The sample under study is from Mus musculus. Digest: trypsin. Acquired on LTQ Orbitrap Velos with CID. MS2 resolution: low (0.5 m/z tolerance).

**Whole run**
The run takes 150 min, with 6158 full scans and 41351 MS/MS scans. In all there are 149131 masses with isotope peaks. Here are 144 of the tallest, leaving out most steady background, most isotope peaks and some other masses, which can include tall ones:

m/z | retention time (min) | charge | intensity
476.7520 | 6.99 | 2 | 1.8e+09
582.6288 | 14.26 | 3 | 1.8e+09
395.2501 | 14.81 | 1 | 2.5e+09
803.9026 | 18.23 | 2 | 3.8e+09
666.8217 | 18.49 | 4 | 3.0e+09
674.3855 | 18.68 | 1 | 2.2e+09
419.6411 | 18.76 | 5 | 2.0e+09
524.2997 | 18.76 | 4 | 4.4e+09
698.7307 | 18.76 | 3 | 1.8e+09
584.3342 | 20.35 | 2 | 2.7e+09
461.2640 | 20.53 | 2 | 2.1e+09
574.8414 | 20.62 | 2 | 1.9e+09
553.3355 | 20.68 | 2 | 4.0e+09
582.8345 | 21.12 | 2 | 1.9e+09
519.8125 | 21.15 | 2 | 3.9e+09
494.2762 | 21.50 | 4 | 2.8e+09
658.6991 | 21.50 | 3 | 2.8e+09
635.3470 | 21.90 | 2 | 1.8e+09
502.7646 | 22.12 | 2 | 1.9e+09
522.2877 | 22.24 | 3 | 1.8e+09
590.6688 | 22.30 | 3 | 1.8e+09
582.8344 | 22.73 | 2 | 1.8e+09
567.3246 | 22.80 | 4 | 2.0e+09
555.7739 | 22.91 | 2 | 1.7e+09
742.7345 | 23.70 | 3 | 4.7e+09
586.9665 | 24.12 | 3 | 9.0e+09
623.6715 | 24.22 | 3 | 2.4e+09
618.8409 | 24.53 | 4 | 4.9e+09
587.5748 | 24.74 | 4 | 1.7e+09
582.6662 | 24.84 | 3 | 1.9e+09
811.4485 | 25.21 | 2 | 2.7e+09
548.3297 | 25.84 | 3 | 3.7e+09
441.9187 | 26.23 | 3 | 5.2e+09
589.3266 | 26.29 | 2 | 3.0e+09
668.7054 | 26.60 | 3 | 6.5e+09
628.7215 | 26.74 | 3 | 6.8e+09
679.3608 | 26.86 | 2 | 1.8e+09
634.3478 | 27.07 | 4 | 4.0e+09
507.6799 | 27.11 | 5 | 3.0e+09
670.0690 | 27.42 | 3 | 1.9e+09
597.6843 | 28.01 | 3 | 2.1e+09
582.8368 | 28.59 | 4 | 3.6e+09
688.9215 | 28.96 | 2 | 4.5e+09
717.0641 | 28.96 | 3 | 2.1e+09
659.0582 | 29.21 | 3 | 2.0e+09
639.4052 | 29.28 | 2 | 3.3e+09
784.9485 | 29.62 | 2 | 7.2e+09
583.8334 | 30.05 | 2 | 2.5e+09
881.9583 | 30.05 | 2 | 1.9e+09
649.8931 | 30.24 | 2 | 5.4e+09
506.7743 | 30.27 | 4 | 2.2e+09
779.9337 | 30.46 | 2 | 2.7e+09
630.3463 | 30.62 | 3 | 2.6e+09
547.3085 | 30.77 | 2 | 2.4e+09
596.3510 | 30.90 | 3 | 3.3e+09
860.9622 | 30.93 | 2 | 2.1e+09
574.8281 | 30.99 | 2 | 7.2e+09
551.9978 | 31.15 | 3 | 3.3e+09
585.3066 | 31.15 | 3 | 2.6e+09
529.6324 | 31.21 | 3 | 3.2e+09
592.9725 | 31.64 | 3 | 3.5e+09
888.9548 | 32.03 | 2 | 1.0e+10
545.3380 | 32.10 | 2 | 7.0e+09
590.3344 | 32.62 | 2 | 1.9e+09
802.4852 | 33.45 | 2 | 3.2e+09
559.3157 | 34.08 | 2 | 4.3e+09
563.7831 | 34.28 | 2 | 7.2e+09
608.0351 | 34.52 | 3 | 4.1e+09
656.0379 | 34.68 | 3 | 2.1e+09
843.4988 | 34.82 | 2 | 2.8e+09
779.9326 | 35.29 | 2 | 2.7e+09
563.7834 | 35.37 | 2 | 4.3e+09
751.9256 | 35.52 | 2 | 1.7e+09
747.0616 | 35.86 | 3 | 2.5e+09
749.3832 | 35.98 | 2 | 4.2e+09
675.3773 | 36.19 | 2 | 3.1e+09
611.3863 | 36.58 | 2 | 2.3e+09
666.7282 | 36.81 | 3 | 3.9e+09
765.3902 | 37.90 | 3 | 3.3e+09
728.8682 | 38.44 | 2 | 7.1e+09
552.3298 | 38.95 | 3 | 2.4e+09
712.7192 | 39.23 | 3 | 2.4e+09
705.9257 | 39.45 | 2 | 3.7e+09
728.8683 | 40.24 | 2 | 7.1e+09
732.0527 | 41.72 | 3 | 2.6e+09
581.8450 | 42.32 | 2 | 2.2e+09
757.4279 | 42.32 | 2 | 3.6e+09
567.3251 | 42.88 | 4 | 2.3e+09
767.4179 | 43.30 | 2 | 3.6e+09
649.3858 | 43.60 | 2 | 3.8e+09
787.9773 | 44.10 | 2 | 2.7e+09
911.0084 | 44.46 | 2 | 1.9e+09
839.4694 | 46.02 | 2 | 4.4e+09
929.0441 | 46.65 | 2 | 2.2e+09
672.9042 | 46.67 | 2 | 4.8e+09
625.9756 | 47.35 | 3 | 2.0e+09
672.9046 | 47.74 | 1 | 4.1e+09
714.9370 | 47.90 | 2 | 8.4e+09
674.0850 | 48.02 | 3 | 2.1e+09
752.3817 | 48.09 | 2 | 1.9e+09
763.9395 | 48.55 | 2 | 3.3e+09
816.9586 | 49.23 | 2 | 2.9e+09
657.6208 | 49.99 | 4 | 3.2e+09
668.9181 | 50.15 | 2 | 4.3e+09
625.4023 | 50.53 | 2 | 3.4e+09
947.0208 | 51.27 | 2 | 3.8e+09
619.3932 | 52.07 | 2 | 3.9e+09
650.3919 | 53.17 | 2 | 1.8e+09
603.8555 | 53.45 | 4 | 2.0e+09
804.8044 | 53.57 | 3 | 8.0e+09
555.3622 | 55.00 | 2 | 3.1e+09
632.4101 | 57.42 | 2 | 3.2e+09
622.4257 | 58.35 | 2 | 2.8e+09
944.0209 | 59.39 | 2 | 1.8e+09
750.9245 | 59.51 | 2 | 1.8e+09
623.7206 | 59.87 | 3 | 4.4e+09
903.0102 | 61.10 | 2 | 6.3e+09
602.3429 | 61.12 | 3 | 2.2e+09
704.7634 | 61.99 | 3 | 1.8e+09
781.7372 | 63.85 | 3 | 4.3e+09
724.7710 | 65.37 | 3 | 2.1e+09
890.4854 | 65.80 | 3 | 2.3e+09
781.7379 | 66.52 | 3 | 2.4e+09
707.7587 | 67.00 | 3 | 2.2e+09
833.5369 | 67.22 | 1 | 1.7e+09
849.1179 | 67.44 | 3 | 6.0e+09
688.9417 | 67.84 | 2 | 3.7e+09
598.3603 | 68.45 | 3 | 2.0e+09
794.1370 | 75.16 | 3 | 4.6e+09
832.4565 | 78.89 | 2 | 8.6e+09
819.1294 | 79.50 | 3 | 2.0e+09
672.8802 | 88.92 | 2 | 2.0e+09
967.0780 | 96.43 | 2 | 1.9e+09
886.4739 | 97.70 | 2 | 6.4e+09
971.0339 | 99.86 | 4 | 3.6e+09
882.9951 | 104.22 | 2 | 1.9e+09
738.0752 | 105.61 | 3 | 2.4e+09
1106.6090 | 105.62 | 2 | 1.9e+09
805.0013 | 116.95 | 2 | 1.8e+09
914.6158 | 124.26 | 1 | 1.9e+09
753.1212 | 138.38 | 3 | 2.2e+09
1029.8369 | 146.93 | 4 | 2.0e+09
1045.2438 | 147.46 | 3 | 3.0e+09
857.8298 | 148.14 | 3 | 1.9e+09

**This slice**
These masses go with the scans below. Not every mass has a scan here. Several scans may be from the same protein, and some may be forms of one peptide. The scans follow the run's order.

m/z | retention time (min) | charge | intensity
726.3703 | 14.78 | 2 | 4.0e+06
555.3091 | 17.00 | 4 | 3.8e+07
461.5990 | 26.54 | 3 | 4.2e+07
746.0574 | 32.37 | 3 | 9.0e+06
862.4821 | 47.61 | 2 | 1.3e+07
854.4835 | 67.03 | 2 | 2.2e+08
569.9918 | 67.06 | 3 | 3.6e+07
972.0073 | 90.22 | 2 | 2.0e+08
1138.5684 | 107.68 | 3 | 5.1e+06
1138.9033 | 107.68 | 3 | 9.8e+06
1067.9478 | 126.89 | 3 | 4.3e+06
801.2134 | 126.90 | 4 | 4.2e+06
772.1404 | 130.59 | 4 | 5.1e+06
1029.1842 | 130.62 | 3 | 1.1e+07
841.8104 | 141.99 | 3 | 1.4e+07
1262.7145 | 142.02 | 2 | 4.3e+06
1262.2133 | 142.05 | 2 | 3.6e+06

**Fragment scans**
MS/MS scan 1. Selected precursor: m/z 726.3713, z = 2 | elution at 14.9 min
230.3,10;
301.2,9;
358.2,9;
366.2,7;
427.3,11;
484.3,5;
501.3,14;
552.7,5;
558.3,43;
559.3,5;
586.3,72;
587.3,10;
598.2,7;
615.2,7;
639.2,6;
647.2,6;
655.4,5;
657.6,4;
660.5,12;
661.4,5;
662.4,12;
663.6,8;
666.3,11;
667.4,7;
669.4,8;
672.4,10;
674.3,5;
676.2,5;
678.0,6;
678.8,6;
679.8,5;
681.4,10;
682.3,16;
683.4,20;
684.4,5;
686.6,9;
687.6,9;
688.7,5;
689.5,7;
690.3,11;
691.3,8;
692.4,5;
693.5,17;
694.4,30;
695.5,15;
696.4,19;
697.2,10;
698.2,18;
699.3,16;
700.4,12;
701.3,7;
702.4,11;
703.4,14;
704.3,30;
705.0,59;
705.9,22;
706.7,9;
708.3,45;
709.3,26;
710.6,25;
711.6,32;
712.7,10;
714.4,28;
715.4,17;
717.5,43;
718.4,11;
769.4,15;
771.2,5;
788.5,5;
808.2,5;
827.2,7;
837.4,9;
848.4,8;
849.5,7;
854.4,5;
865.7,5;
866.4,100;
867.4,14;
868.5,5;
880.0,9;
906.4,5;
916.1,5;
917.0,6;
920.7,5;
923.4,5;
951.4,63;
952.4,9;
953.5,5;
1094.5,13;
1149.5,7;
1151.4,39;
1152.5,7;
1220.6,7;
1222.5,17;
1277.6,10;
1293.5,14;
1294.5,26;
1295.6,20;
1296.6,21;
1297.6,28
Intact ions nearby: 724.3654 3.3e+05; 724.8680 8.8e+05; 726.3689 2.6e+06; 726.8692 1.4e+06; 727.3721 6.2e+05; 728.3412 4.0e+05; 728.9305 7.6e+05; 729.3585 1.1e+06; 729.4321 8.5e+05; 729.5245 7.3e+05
Peak labels:
- b1+, 301.2
- b2+, 358.2
- y5-NH3+, 484.3
- y5+, 501.3
- a3+, 558.3
- b3+, 586.3
- b3+ isotope, 587.3
- y6-NH3+, 598.2
- y6+, 615.2
- y7+, 672.4
- b4+, 683.4
- b4+ isotope, 684.4
- prec-H2O++, 717.5
- y8+, 769.4
- b6+, 837.4
- y9-H2O+, 848.4
- y9+, 866.4
- y9+ isotope, 867.4
- a7+, 923.4
- b7+, 951.4
- b7+ isotope, 952.4
- y10+, 1094.5
- b9+, 1149.5
- y11+, 1151.4
- y11+ isotope, 1152.5
- b10+, 1220.6
- b11+, 1277.6
Assignment: [TMT6plex]-AGC[Nethylmaleimide]PPGNPTAGR - 0.99
Protein: Tryptophan--tRNA ligase, cytoplasmic (Wars1, P32921)

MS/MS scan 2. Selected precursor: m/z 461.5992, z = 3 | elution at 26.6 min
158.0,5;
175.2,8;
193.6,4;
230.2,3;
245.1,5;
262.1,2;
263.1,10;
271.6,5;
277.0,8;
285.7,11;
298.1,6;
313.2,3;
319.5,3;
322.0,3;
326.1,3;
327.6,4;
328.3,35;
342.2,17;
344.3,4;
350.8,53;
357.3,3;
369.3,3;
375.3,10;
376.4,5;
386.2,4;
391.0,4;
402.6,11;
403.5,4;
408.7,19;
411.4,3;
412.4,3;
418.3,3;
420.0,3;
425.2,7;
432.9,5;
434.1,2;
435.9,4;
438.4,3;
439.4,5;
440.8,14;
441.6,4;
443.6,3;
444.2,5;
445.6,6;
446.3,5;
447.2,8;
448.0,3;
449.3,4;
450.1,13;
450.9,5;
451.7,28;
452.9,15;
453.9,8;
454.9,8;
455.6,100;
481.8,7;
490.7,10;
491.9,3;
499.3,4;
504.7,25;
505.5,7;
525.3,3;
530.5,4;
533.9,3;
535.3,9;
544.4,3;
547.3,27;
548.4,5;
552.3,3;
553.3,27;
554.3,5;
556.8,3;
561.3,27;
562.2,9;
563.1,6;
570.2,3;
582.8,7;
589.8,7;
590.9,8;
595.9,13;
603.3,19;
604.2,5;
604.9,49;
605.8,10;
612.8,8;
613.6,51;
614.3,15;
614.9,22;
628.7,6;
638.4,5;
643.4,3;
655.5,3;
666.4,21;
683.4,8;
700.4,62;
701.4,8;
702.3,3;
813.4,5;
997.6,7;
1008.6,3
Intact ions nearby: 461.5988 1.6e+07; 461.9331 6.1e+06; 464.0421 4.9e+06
Peak labels:
- y1+, 175.2
- y2+, 262.1
- b3++, 285.7
- y5++, 350.8
- y3+, 375.3
- b1+, 386.2
- prec-H2O+++, 455.6
- b6++, 504.7
- b3-NH3+, 553.3
- b3-NH3+ isotope, 554.3
- b7++, 561.3
- b8-H2O++, 595.9
- y4+, 603.3
- y4+ isotope, 604.2
- b8++, 604.9
- b4+, 683.4
- y5+, 700.4
- y5+ isotope, 701.4
- y6+, 813.4
- y8+, 997.6
- b6+, 1008.6
Assignment: [TMT6plex]-RPSLPC[Nethylmaleimide]ISR - 0.99
Protein: cGMP-inhibited 3',5'-cyclic phosphodiesterase 3B (Pde3b, Q61409)

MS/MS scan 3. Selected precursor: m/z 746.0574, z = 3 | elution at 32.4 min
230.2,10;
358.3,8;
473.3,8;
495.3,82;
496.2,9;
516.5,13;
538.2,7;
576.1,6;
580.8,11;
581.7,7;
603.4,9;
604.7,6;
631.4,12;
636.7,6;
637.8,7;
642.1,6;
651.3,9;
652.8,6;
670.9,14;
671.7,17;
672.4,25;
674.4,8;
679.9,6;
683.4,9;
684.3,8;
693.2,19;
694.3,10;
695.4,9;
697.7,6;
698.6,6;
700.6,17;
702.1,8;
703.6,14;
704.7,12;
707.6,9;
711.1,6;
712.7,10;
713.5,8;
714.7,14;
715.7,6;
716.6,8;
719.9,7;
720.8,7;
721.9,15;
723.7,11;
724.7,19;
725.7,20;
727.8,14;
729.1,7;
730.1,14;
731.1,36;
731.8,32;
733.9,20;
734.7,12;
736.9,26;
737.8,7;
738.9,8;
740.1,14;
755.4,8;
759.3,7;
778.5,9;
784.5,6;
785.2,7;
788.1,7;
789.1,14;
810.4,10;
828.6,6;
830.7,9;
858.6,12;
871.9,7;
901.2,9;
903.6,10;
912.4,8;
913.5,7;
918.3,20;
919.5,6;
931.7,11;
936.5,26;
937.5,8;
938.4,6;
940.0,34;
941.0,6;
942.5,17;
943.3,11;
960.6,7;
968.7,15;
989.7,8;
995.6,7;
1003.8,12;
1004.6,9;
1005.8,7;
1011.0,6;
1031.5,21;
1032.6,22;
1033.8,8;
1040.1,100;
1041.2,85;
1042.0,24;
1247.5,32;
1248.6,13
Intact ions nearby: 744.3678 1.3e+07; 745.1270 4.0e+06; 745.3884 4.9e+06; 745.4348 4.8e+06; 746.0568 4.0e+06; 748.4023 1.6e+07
Peak labels:
- b1+, 358.3
- y5++, 495.3
- b6++, 516.5
- y7++, 603.4
- b10++, 738.9
- prec-H2O+++, 740.1
- b4+, 755.4
- y11++, 858.6
- b5+, 918.3
- b5+ isotope, 919.5
- y12++, 940.0
- b6+ or b12++, 1031.5
- b8+, 1247.5
- b8+ isotope, 1248.6
Assignment: [TMT6plex]-QYYAYLTDTQC[Nethylmaleimide]K[TMT6plex]R - 0.99
Protein: Phosphatidylserine synthase 1 (Ptdss1, Q99LH2)

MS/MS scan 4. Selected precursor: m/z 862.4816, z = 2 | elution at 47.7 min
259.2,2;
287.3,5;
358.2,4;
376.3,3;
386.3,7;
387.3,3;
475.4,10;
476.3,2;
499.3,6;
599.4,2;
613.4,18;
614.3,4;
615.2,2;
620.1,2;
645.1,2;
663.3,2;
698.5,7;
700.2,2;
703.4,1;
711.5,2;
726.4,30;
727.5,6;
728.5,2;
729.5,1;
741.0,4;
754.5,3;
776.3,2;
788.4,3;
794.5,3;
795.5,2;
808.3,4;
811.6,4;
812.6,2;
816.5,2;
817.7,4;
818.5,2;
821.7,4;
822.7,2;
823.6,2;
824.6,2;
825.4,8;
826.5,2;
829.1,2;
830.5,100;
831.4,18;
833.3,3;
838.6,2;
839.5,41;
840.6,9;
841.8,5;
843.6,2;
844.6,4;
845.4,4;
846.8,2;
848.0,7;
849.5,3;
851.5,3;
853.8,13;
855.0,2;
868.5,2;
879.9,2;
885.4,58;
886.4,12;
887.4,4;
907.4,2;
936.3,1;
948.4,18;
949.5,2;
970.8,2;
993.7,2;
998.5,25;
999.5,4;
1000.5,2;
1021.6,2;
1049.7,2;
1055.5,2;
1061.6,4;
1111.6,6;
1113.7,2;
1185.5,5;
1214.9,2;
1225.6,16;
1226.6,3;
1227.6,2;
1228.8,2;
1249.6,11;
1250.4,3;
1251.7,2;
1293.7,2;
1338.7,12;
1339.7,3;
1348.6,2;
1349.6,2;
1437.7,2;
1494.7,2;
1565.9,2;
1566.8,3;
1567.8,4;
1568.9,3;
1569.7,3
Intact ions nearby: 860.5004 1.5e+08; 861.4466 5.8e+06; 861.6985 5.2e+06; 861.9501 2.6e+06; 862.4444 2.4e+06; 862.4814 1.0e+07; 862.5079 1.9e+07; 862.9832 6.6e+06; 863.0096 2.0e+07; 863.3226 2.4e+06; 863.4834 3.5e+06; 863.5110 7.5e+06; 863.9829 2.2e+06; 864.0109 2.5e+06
Peak labels:
- y1-H2O+, 358.2
- y1+, 376.3
- y2+, 475.4
- y2+ isotope, 476.3
- y5+, 817.7
- y5+ isotope, 818.5
- prec-H2O++, 853.8
- y6+, 948.4
- y6+ isotope, 949.5
- y7+, 1061.6
- b9+, 1249.6
- b9+ isotope, 1250.4
Assignment: [TMT6plex]-NAM[Oxidation]TLMNLDVK[TMT6plex] - 0.90
Protein: Protein mono-ADP-ribosyltransferase PARP3 (Parp3, Q3ULW8)

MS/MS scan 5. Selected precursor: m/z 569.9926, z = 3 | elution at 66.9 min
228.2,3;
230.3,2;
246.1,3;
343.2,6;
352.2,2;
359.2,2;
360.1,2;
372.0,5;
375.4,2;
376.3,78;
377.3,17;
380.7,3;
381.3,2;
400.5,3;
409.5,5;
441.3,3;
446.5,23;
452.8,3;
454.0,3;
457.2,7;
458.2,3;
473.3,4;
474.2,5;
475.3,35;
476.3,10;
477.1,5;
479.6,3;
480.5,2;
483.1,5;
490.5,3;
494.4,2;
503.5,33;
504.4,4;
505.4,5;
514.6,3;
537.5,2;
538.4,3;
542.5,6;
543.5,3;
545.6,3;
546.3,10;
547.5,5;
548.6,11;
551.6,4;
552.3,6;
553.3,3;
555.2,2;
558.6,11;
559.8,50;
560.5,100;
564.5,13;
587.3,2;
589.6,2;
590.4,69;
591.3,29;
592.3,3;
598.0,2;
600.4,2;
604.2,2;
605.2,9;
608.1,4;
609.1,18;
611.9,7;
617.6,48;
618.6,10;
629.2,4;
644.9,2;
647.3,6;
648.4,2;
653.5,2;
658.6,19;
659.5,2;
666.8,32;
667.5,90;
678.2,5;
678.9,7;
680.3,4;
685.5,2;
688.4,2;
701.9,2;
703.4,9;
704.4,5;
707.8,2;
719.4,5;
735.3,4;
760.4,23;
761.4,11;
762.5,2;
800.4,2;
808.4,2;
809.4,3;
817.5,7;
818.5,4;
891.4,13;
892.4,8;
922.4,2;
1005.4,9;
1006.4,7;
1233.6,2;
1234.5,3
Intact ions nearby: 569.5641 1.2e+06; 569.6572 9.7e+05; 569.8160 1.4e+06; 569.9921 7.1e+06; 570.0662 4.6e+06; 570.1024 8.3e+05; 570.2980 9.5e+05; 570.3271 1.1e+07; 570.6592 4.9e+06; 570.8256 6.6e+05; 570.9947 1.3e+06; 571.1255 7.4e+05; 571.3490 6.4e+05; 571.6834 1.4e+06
Against scan 4, the neutral mass is about 15.99 Da lighter. The peaks in common include that scan's y1+, y2+ and y5+. Moved by the same mass: that scan's b9+ to 1233.6.
Peak labels:
- y1+, 376.3
- y1+ isotope, 377.3
- b6++, 446.5
- y2+, 475.3
- y2+ isotope, 476.3
- b7++, 503.5
- b3+, 546.3
- b8++, 559.8
- y3+, 590.4
- y3+ isotope, 591.3
- b9++, 617.6
- b10++, 666.8
- y4+, 703.4
- y4+ isotope, 704.4
- b5+, 760.4
- b5+ isotope, 761.4
- y5+, 817.5
- y5+ isotope, 818.5
- b6+, 891.4
- b6+ isotope, 892.4
- b7+, 1005.4
- b7+ isotope, 1006.4
- b9+, 1233.6
Assignment: [TMT6plex]-NAMTLMNLDVK[TMT6plex] - 0.99
Protein: Protein mono-ADP-ribosyltransferase PARP3 (Parp3, Q3ULW8)

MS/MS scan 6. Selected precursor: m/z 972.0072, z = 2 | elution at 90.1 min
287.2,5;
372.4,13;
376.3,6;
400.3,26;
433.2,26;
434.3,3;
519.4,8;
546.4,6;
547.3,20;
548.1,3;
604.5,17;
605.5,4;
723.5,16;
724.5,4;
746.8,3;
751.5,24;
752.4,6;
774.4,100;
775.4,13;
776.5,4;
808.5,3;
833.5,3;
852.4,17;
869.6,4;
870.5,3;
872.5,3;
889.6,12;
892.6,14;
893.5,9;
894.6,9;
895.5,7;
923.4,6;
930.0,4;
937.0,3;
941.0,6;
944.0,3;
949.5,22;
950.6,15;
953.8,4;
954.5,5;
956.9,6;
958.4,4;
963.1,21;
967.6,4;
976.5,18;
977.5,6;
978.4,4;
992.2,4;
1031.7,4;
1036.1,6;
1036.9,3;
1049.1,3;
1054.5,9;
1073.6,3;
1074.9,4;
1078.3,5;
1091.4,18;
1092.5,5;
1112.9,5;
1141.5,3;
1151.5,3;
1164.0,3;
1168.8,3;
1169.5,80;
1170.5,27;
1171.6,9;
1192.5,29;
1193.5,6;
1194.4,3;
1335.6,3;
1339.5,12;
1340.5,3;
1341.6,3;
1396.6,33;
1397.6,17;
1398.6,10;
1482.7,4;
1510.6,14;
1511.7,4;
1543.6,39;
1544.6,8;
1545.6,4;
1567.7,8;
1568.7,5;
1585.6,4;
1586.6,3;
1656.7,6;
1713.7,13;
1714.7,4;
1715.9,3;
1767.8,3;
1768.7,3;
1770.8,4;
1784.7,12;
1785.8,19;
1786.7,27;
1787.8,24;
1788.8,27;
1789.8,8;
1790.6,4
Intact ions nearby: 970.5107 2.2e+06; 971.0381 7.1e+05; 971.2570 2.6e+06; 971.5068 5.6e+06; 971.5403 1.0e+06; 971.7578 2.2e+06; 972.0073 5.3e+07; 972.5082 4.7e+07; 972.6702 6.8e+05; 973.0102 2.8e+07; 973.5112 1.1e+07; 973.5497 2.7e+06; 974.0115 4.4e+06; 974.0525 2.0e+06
Peak labels:
- b1+, 287.2
- y1+, 376.3
- b2+, 400.3
- y2+, 433.2
- y2+ isotope, 434.3
- a3+, 519.4
- b3+, 547.3
- b3+ isotope, 548.1
- b4+, 604.5
- b4+ isotope, 605.5
- a5+, 723.5
- b5+, 751.5
- b5+ isotope, 752.4
- y4+, 774.4
- y4+ isotope, 775.4
- b6+, 852.4
- y5+, 889.6
- b7-H2O+, 949.5
- b7-H2O+ isotope, 950.6
- y6-H2O+, 958.4
- prec-H2O++, 963.1
- b7+, 967.6
- y6+, 976.5
- y6+ isotope, 977.5
- b8+, 1054.5
- y7+, 1091.4
- y7+ isotope, 1092.5
- a9+, 1141.5
- b9-H2O+, 1151.5
- b9+, 1169.5
- b9+ isotope, 1170.5
- y8+, 1192.5
- y8+ isotope, 1193.5
- y9+, 1339.5
- y9+ isotope, 1340.5
- y10+, 1396.6
- b11+, 1510.6
- b11+ isotope, 1511.7
- y11+, 1543.6
- y11+ isotope, 1544.6
- b12+, 1567.7
- b12+ isotope, 1568.7
- y12+, 1656.7
Assignment: [TMT6plex]-GIFGFTDSDC[Nethylmaleimide]IGK[TMT6plex] - 0.99
Protein: Tryptophan--tRNA ligase, cytoplasmic (Wars1, P32921)

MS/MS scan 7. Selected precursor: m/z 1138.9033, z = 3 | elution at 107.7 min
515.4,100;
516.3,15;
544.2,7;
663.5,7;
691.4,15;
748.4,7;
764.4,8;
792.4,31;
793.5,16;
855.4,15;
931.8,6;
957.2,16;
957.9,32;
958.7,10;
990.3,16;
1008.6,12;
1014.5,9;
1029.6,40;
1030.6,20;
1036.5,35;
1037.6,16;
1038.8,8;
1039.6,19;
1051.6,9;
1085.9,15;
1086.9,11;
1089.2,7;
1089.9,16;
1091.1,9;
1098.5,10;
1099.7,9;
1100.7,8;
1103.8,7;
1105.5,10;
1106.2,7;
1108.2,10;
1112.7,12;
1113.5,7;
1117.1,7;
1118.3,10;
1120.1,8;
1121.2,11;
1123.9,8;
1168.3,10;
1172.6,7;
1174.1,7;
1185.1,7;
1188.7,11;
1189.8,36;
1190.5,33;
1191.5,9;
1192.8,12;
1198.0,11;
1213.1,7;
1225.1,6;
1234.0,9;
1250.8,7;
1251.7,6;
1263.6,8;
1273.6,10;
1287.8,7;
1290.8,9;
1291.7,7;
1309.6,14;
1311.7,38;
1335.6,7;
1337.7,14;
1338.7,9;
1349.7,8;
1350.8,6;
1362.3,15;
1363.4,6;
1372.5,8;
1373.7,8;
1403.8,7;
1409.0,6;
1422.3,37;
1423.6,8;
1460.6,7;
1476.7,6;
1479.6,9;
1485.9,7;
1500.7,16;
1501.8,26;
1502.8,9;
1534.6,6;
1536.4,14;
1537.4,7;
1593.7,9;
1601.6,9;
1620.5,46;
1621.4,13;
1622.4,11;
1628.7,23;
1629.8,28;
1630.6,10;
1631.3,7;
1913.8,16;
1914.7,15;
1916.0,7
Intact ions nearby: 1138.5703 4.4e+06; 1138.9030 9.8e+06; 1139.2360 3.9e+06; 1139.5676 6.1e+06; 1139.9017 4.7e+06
Peak labels:
- y7++, 515.4
- b3+, 544.2
- b4+, 691.4
- a5+, 764.4
- b5+, 792.4
- b5+ isotope, 793.5
- y14++, 957.9
- y7+, 1029.6
- y7+ isotope, 1030.6
- b7+, 1036.5
- b7+ isotope, 1037.6
- y16++, 1112.7
- b9-H2O+, 1172.6
- y18++, 1189.8
- y9+, 1273.6
- y20++, 1311.7
- b10+, 1337.7
- b10+ isotope, 1338.7
- y21++, 1362.3
- y10+, 1372.5
- y10+ isotope, 1373.7
- y23++, 1479.6
- b11+, 1500.7
- y11+, 1501.8
- y11+ isotope, 1502.8
- y24++, 1536.4
- b24++, 1620.5
- y14+, 1913.8
- y14+ isotope, 1914.7
Assignment: [TMT6plex]-INSFTPFPGFYPC[Nethylmaleimide]SEVEDPVEK[TMT6plex]GDR selected as M+1 - 0.99
Protein: cGMP-inhibited 3',5'-cyclic phosphodiesterase 3B (Pde3b, Q61409)

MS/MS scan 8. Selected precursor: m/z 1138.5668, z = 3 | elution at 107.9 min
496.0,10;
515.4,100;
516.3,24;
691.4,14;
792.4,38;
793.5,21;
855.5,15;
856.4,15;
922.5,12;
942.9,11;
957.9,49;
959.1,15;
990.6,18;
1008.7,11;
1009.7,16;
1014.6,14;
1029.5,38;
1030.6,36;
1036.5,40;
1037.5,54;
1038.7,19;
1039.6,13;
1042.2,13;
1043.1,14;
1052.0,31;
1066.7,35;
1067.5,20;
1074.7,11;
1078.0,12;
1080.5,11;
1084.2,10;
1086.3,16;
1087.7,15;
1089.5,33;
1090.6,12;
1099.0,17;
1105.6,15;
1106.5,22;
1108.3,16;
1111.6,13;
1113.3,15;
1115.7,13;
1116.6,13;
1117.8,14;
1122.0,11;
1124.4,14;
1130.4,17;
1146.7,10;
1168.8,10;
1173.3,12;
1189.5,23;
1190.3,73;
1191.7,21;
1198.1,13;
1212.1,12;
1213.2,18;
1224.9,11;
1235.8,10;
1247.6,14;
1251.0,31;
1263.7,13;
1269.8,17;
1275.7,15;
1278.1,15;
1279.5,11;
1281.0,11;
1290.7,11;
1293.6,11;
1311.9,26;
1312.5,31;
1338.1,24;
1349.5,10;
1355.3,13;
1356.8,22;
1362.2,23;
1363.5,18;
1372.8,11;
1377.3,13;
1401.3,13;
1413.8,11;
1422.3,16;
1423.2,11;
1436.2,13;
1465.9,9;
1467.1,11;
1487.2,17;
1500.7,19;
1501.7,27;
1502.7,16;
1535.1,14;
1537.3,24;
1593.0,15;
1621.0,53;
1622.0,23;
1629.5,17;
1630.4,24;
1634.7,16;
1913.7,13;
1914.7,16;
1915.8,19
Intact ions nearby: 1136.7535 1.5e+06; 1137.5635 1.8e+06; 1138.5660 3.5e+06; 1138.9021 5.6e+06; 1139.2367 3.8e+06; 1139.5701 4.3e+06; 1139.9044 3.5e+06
Peak labels:
- y7++, 515.4
- b4+, 691.4
- b5+, 792.4
- b5+ isotope, 793.5
- y14++, 957.9
- y7+, 1029.5
- b7+, 1036.5
- a8+, 1105.6
- y18++, 1189.5
- y20++, 1311.9
- y21++, 1362.2
- y10+, 1372.8
- b11+, 1500.7
- y11+, 1501.7
- y11+ isotope, 1502.7
Assignment: [TMT6plex]-INSFTPFPGFYPC[Nethylmaleimide]SEVEDPVEK[TMT6plex]GDR - 0.90
Protein: cGMP-inhibited 3',5'-cyclic phosphodiesterase 3B (Pde3b, Q61409)

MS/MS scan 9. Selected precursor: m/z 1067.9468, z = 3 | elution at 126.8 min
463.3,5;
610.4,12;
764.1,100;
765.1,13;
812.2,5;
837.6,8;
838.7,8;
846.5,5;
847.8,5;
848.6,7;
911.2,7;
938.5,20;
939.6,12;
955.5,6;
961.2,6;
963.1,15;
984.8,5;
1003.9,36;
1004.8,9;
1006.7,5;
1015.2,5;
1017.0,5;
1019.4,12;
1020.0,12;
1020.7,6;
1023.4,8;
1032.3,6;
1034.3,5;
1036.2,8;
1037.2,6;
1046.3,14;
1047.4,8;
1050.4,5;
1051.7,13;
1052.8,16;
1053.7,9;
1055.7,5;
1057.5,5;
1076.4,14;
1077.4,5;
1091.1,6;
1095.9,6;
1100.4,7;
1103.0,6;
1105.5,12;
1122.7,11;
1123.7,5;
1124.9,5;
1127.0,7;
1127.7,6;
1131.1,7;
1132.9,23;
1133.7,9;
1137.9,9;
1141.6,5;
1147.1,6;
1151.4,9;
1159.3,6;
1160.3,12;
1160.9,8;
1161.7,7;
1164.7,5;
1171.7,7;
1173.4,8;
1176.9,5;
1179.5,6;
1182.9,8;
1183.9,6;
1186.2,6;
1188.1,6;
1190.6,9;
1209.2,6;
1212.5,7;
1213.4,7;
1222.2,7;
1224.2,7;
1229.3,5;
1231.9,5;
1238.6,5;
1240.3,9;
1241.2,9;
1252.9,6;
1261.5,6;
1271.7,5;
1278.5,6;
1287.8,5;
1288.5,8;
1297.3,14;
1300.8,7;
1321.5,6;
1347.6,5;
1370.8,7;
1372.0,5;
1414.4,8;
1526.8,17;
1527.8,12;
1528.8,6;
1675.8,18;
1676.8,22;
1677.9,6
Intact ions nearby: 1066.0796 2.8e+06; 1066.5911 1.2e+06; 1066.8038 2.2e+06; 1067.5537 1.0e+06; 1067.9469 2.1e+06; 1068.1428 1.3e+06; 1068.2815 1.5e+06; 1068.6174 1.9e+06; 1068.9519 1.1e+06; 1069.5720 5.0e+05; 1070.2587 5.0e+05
Peak labels:
- y2+, 463.3
- y3+, 610.4
- b9++, 764.1
- y5+, 837.6
- y6+, 938.5
- y6+ isotope, 939.6
- b14++, 1019.4
- y7+, 1051.7
- b15++, 1076.4
- b16++, 1132.9
- y8+, 1164.7
- b18++, 1240.3
- b9+, 1526.8
- b9+ isotope, 1527.8
- y13+, 1675.8
- b11-H2O+, 1676.8
- b11-H2O+ isotope, 1677.9
Assignment: [TMT6plex]-TVVK[TMT6plex]PC[Nethylmaleimide]SLDPATQNLITNIFSK[TMT6plex] - 0.99
Protein: Protein mono-ADP-ribosyltransferase PARP3 (Parp3, Q3ULW8)

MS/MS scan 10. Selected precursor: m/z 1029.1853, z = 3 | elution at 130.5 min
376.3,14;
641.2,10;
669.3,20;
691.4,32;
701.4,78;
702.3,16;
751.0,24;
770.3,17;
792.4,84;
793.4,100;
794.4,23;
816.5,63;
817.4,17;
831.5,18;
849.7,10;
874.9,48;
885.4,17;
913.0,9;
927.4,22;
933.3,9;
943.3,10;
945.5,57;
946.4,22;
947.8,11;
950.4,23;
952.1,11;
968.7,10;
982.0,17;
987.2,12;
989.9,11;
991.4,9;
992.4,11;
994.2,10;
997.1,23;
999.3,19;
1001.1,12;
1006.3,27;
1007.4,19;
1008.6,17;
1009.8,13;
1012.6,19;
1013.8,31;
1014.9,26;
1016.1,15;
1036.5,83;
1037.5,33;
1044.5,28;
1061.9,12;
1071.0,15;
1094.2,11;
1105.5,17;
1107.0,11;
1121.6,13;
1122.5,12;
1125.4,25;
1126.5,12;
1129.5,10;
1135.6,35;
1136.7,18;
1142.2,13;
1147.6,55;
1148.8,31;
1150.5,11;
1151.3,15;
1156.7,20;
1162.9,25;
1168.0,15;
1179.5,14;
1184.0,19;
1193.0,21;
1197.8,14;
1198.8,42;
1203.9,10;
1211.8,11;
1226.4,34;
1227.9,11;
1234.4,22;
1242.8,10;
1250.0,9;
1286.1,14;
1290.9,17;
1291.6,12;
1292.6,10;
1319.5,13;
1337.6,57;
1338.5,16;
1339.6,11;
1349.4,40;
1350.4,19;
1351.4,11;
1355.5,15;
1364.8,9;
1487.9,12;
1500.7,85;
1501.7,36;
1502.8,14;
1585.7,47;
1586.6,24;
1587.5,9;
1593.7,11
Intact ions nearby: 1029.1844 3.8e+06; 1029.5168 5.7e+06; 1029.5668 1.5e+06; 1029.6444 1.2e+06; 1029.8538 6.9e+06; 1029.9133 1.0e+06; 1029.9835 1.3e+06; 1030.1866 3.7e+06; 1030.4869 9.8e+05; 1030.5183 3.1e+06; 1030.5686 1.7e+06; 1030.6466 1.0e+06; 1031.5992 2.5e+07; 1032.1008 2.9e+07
Relative to scan 8, this peptide measures about 328.14 Da lighter. Recurring here: scan 8's b4+, b5+, b7+ and b11+. Moved by the same mass, divided by the ion's charge: scan 8's y7+ to 701.4 (y4+ here), y10+ to 1044.5 (y7+ here), y14++ to 793.4 (y11++ here), y20++ to 1147.6 (y17++ here).
Peak labels:
- y1+, 376.3
- b4+, 691.4
- y4+, 701.4
- y4+ isotope, 702.3
- b11++, 751.0
- b5+, 792.4
- y11++, 793.4
- y5+, 816.5
- y5+ isotope, 817.4
- y12++, 874.9
- y6+, 945.5
- y6+ isotope, 946.4
- b15-H2O++, 1012.6
- b7+, 1036.5
- b7+ isotope, 1037.5
- y7+, 1044.5
- b16++, 1071.0
- b17++, 1135.6
- y17++, 1147.6
- b18-H2O++, 1184.0
- b18++, 1193.0
- b20++, 1291.6
- b10+, 1337.6
- b10+ isotope, 1338.5
- b21++, 1355.5
- b11+, 1500.7
- b11+ isotope, 1501.7
- y11+, 1585.7
- y11+ isotope, 1586.6
Assignment: [TMT6plex]-INSFTPFPGFYPC[Nethylmaleimide]SEVEDPVEK[TMT6plex] - 0.90
Protein: cGMP-inhibited 3',5'-cyclic phosphodiesterase 3B (Pde3b, Q61409)

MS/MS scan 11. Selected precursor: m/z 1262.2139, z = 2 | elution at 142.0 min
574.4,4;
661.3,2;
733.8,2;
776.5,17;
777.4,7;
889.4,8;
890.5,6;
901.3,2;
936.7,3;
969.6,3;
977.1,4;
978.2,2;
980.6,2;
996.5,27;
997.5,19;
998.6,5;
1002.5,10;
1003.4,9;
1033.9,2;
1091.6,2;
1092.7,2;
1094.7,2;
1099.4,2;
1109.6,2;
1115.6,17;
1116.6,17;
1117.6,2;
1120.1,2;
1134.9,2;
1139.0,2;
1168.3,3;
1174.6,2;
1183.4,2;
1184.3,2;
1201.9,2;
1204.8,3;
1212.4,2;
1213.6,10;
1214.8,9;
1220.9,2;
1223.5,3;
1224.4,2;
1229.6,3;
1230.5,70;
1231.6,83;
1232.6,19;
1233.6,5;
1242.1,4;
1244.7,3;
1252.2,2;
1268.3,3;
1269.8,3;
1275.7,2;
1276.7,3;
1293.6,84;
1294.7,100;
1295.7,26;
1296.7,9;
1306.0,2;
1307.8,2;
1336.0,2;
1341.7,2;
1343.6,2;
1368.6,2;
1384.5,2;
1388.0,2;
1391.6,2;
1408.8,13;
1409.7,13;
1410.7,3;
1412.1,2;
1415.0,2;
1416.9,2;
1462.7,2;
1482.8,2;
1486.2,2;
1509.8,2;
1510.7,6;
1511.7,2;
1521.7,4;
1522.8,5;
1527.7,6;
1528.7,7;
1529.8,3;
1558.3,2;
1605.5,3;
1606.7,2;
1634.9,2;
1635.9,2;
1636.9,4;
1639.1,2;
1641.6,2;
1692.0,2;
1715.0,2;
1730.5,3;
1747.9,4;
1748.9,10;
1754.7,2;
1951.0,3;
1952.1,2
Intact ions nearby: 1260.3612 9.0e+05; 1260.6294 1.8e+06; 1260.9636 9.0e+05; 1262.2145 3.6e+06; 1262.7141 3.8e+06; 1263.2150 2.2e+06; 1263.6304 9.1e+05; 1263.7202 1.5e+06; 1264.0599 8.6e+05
Peak labels:
- b3+, 574.4
- b4+, 661.3
- b5+, 776.5
- b5+ isotope, 777.4
- b6+, 889.4
- y9+, 996.5
- y9+ isotope, 997.5
- b7+, 1002.5
- y10+, 1109.6
- b8+, 1115.6
- b9-NH3+, 1213.6
- b9+, 1230.5
- y12-NH3+, 1276.7
- y12+, 1293.6
- y13+, 1408.8
- y13+ isotope, 1409.7
- b12-H2O+, 1509.8
- b12+, 1527.7
- b12+ isotope, 1528.7
- y15+, 1634.9
- y15+ isotope, 1635.9
Assignment: [TMT6plex]-NMVSDLLIDPSLPPQVISSLR - 0.90
Protein: cGMP-inhibited 3',5'-cyclic phosphodiesterase 3B (Pde3b, Q61409)

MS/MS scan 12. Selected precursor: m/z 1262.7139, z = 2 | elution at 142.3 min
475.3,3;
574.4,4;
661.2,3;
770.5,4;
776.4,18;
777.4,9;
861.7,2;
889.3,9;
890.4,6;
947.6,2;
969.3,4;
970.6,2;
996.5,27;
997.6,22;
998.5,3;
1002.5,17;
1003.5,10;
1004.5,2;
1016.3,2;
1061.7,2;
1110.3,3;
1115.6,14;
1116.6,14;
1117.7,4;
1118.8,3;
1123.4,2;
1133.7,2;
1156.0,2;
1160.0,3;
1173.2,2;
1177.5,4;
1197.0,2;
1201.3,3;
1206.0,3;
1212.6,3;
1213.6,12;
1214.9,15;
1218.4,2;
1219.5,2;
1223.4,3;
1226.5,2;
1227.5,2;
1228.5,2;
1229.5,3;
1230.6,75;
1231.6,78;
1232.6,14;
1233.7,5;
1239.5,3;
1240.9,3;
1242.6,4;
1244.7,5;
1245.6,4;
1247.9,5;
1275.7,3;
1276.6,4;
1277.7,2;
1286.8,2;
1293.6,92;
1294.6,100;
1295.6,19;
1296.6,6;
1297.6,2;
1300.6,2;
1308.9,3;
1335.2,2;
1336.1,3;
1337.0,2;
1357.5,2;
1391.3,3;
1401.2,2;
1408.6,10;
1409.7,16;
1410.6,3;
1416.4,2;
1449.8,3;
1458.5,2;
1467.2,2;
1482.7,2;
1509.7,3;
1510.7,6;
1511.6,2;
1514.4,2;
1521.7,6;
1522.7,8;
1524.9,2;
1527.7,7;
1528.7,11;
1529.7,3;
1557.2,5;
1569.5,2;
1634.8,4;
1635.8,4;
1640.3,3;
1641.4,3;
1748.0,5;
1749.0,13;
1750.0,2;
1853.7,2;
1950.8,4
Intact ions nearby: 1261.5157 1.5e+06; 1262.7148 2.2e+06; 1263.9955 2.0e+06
Peak labels:
- b2+, 475.3
- b3+, 574.4
- b4+, 661.2
- b5+, 776.4
- b5+ isotope, 777.4
- b6+, 889.3
- b6+ isotope, 890.4
- y9+, 996.5
- y9+ isotope, 997.6
- b7+, 1002.5
- b7+ isotope, 1003.5
- b8+, 1115.6
- b9-H2O+, 1212.6
- b9-NH3+, 1213.6
- b9+, 1230.6
- y12-H2O+, 1275.7
- y12-NH3+, 1276.6
- y12-NH3+ isotope, 1277.7
- y12+, 1293.6
- y13+, 1408.6
- b12-H2O+, 1509.7
- b12-NH3+, 1510.7
- b12-NH3+ isotope, 1511.6
- y14+, 1521.7
- b12+, 1527.7
- y15+, 1634.8
- y15+ isotope, 1635.8
- y16+, 1748.0
Assignment: [TMT6plex]-NMVSDLLIDPSLPPQVISSLR selected as M+1 - 0.98
Protein: cGMP-inhibited 3',5'-cyclic phosphodiesterase 3B (Pde3b, Q61409)

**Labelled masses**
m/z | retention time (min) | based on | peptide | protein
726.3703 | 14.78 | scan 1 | [TMT6plex]-AGC[Nethylmaleimide]PPGNPTAGR | Wars1
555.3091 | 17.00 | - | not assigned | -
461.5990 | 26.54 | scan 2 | [TMT6plex]-RPSLPC[Nethylmaleimide]ISR | Pde3b
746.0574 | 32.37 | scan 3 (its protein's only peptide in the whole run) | [TMT6plex]-QYYAYLTDTQC[Nethylmaleimide]K[TMT6plex]R | Ptdss1 (rests on one peptide)
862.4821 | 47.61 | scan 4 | [TMT6plex]-NAM[Oxidation]TLMNLDVK[TMT6plex] | Parp3
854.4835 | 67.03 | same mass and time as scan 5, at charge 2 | [TMT6plex]-NAMTLMNLDVK[TMT6plex] | Parp3
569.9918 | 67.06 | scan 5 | [TMT6plex]-NAMTLMNLDVK[TMT6plex] | Parp3
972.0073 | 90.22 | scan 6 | [TMT6plex]-GIFGFTDSDC[Nethylmaleimide]IGK[TMT6plex] | Wars1
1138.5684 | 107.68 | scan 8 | [TMT6plex]-INSFTPFPGFYPC[Nethylmaleimide]SEVEDPVEK[TMT6plex]GDR | Pde3b
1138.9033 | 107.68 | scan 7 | [TMT6plex]-INSFTPFPGFYPC[Nethylmaleimide]SEVEDPVEK[TMT6plex]GDR selected as M+1 | Pde3b
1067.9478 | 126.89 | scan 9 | [TMT6plex]-TVVK[TMT6plex]PC[Nethylmaleimide]SLDPATQNLITNIFSK[TMT6plex] | Parp3
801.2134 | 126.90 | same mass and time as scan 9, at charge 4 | [TMT6plex]-TVVK[TMT6plex]PC[Nethylmaleimide]SLDPATQNLITNIFSK[TMT6plex] | Parp3
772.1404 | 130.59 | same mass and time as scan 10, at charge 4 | [TMT6plex]-INSFTPFPGFYPC[Nethylmaleimide]SEVEDPVEK[TMT6plex] | Pde3b
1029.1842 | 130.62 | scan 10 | [TMT6plex]-INSFTPFPGFYPC[Nethylmaleimide]SEVEDPVEK[TMT6plex] | Pde3b
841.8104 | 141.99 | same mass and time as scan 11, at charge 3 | [TMT6plex]-NMVSDLLIDPSLPPQVISSLR | Pde3b
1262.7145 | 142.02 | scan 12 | [TMT6plex]-NMVSDLLIDPSLPPQVISSLR selected as M+1 | Pde3b
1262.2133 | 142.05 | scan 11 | [TMT6plex]-NMVSDLLIDPSLPPQVISSLR | Pde3b

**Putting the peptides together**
- Scans 1 and 6: 2 peptides of Tryptophan--tRNA ligase, cytoplasmic (Wars1, P32921). These scans cover residues 64-75 and 269-281 of its 481 residues.
- Scans 2, 7, 8, 10, 11 and 12: 4 peptides of cGMP-inhibited 3',5'-cyclic phosphodiesterase 3B (Pde3b, Q61409). These scans cover residues 294-302, 339-359 and 376-400 of its 1100 residues.
- Scans 4, 5 and 9: 2 peptides of Protein mono-ADP-ribosyltransferase PARP3 (Parp3, Q3ULW8). These scans cover residues 177-198 and 203-213 of its 533 residues.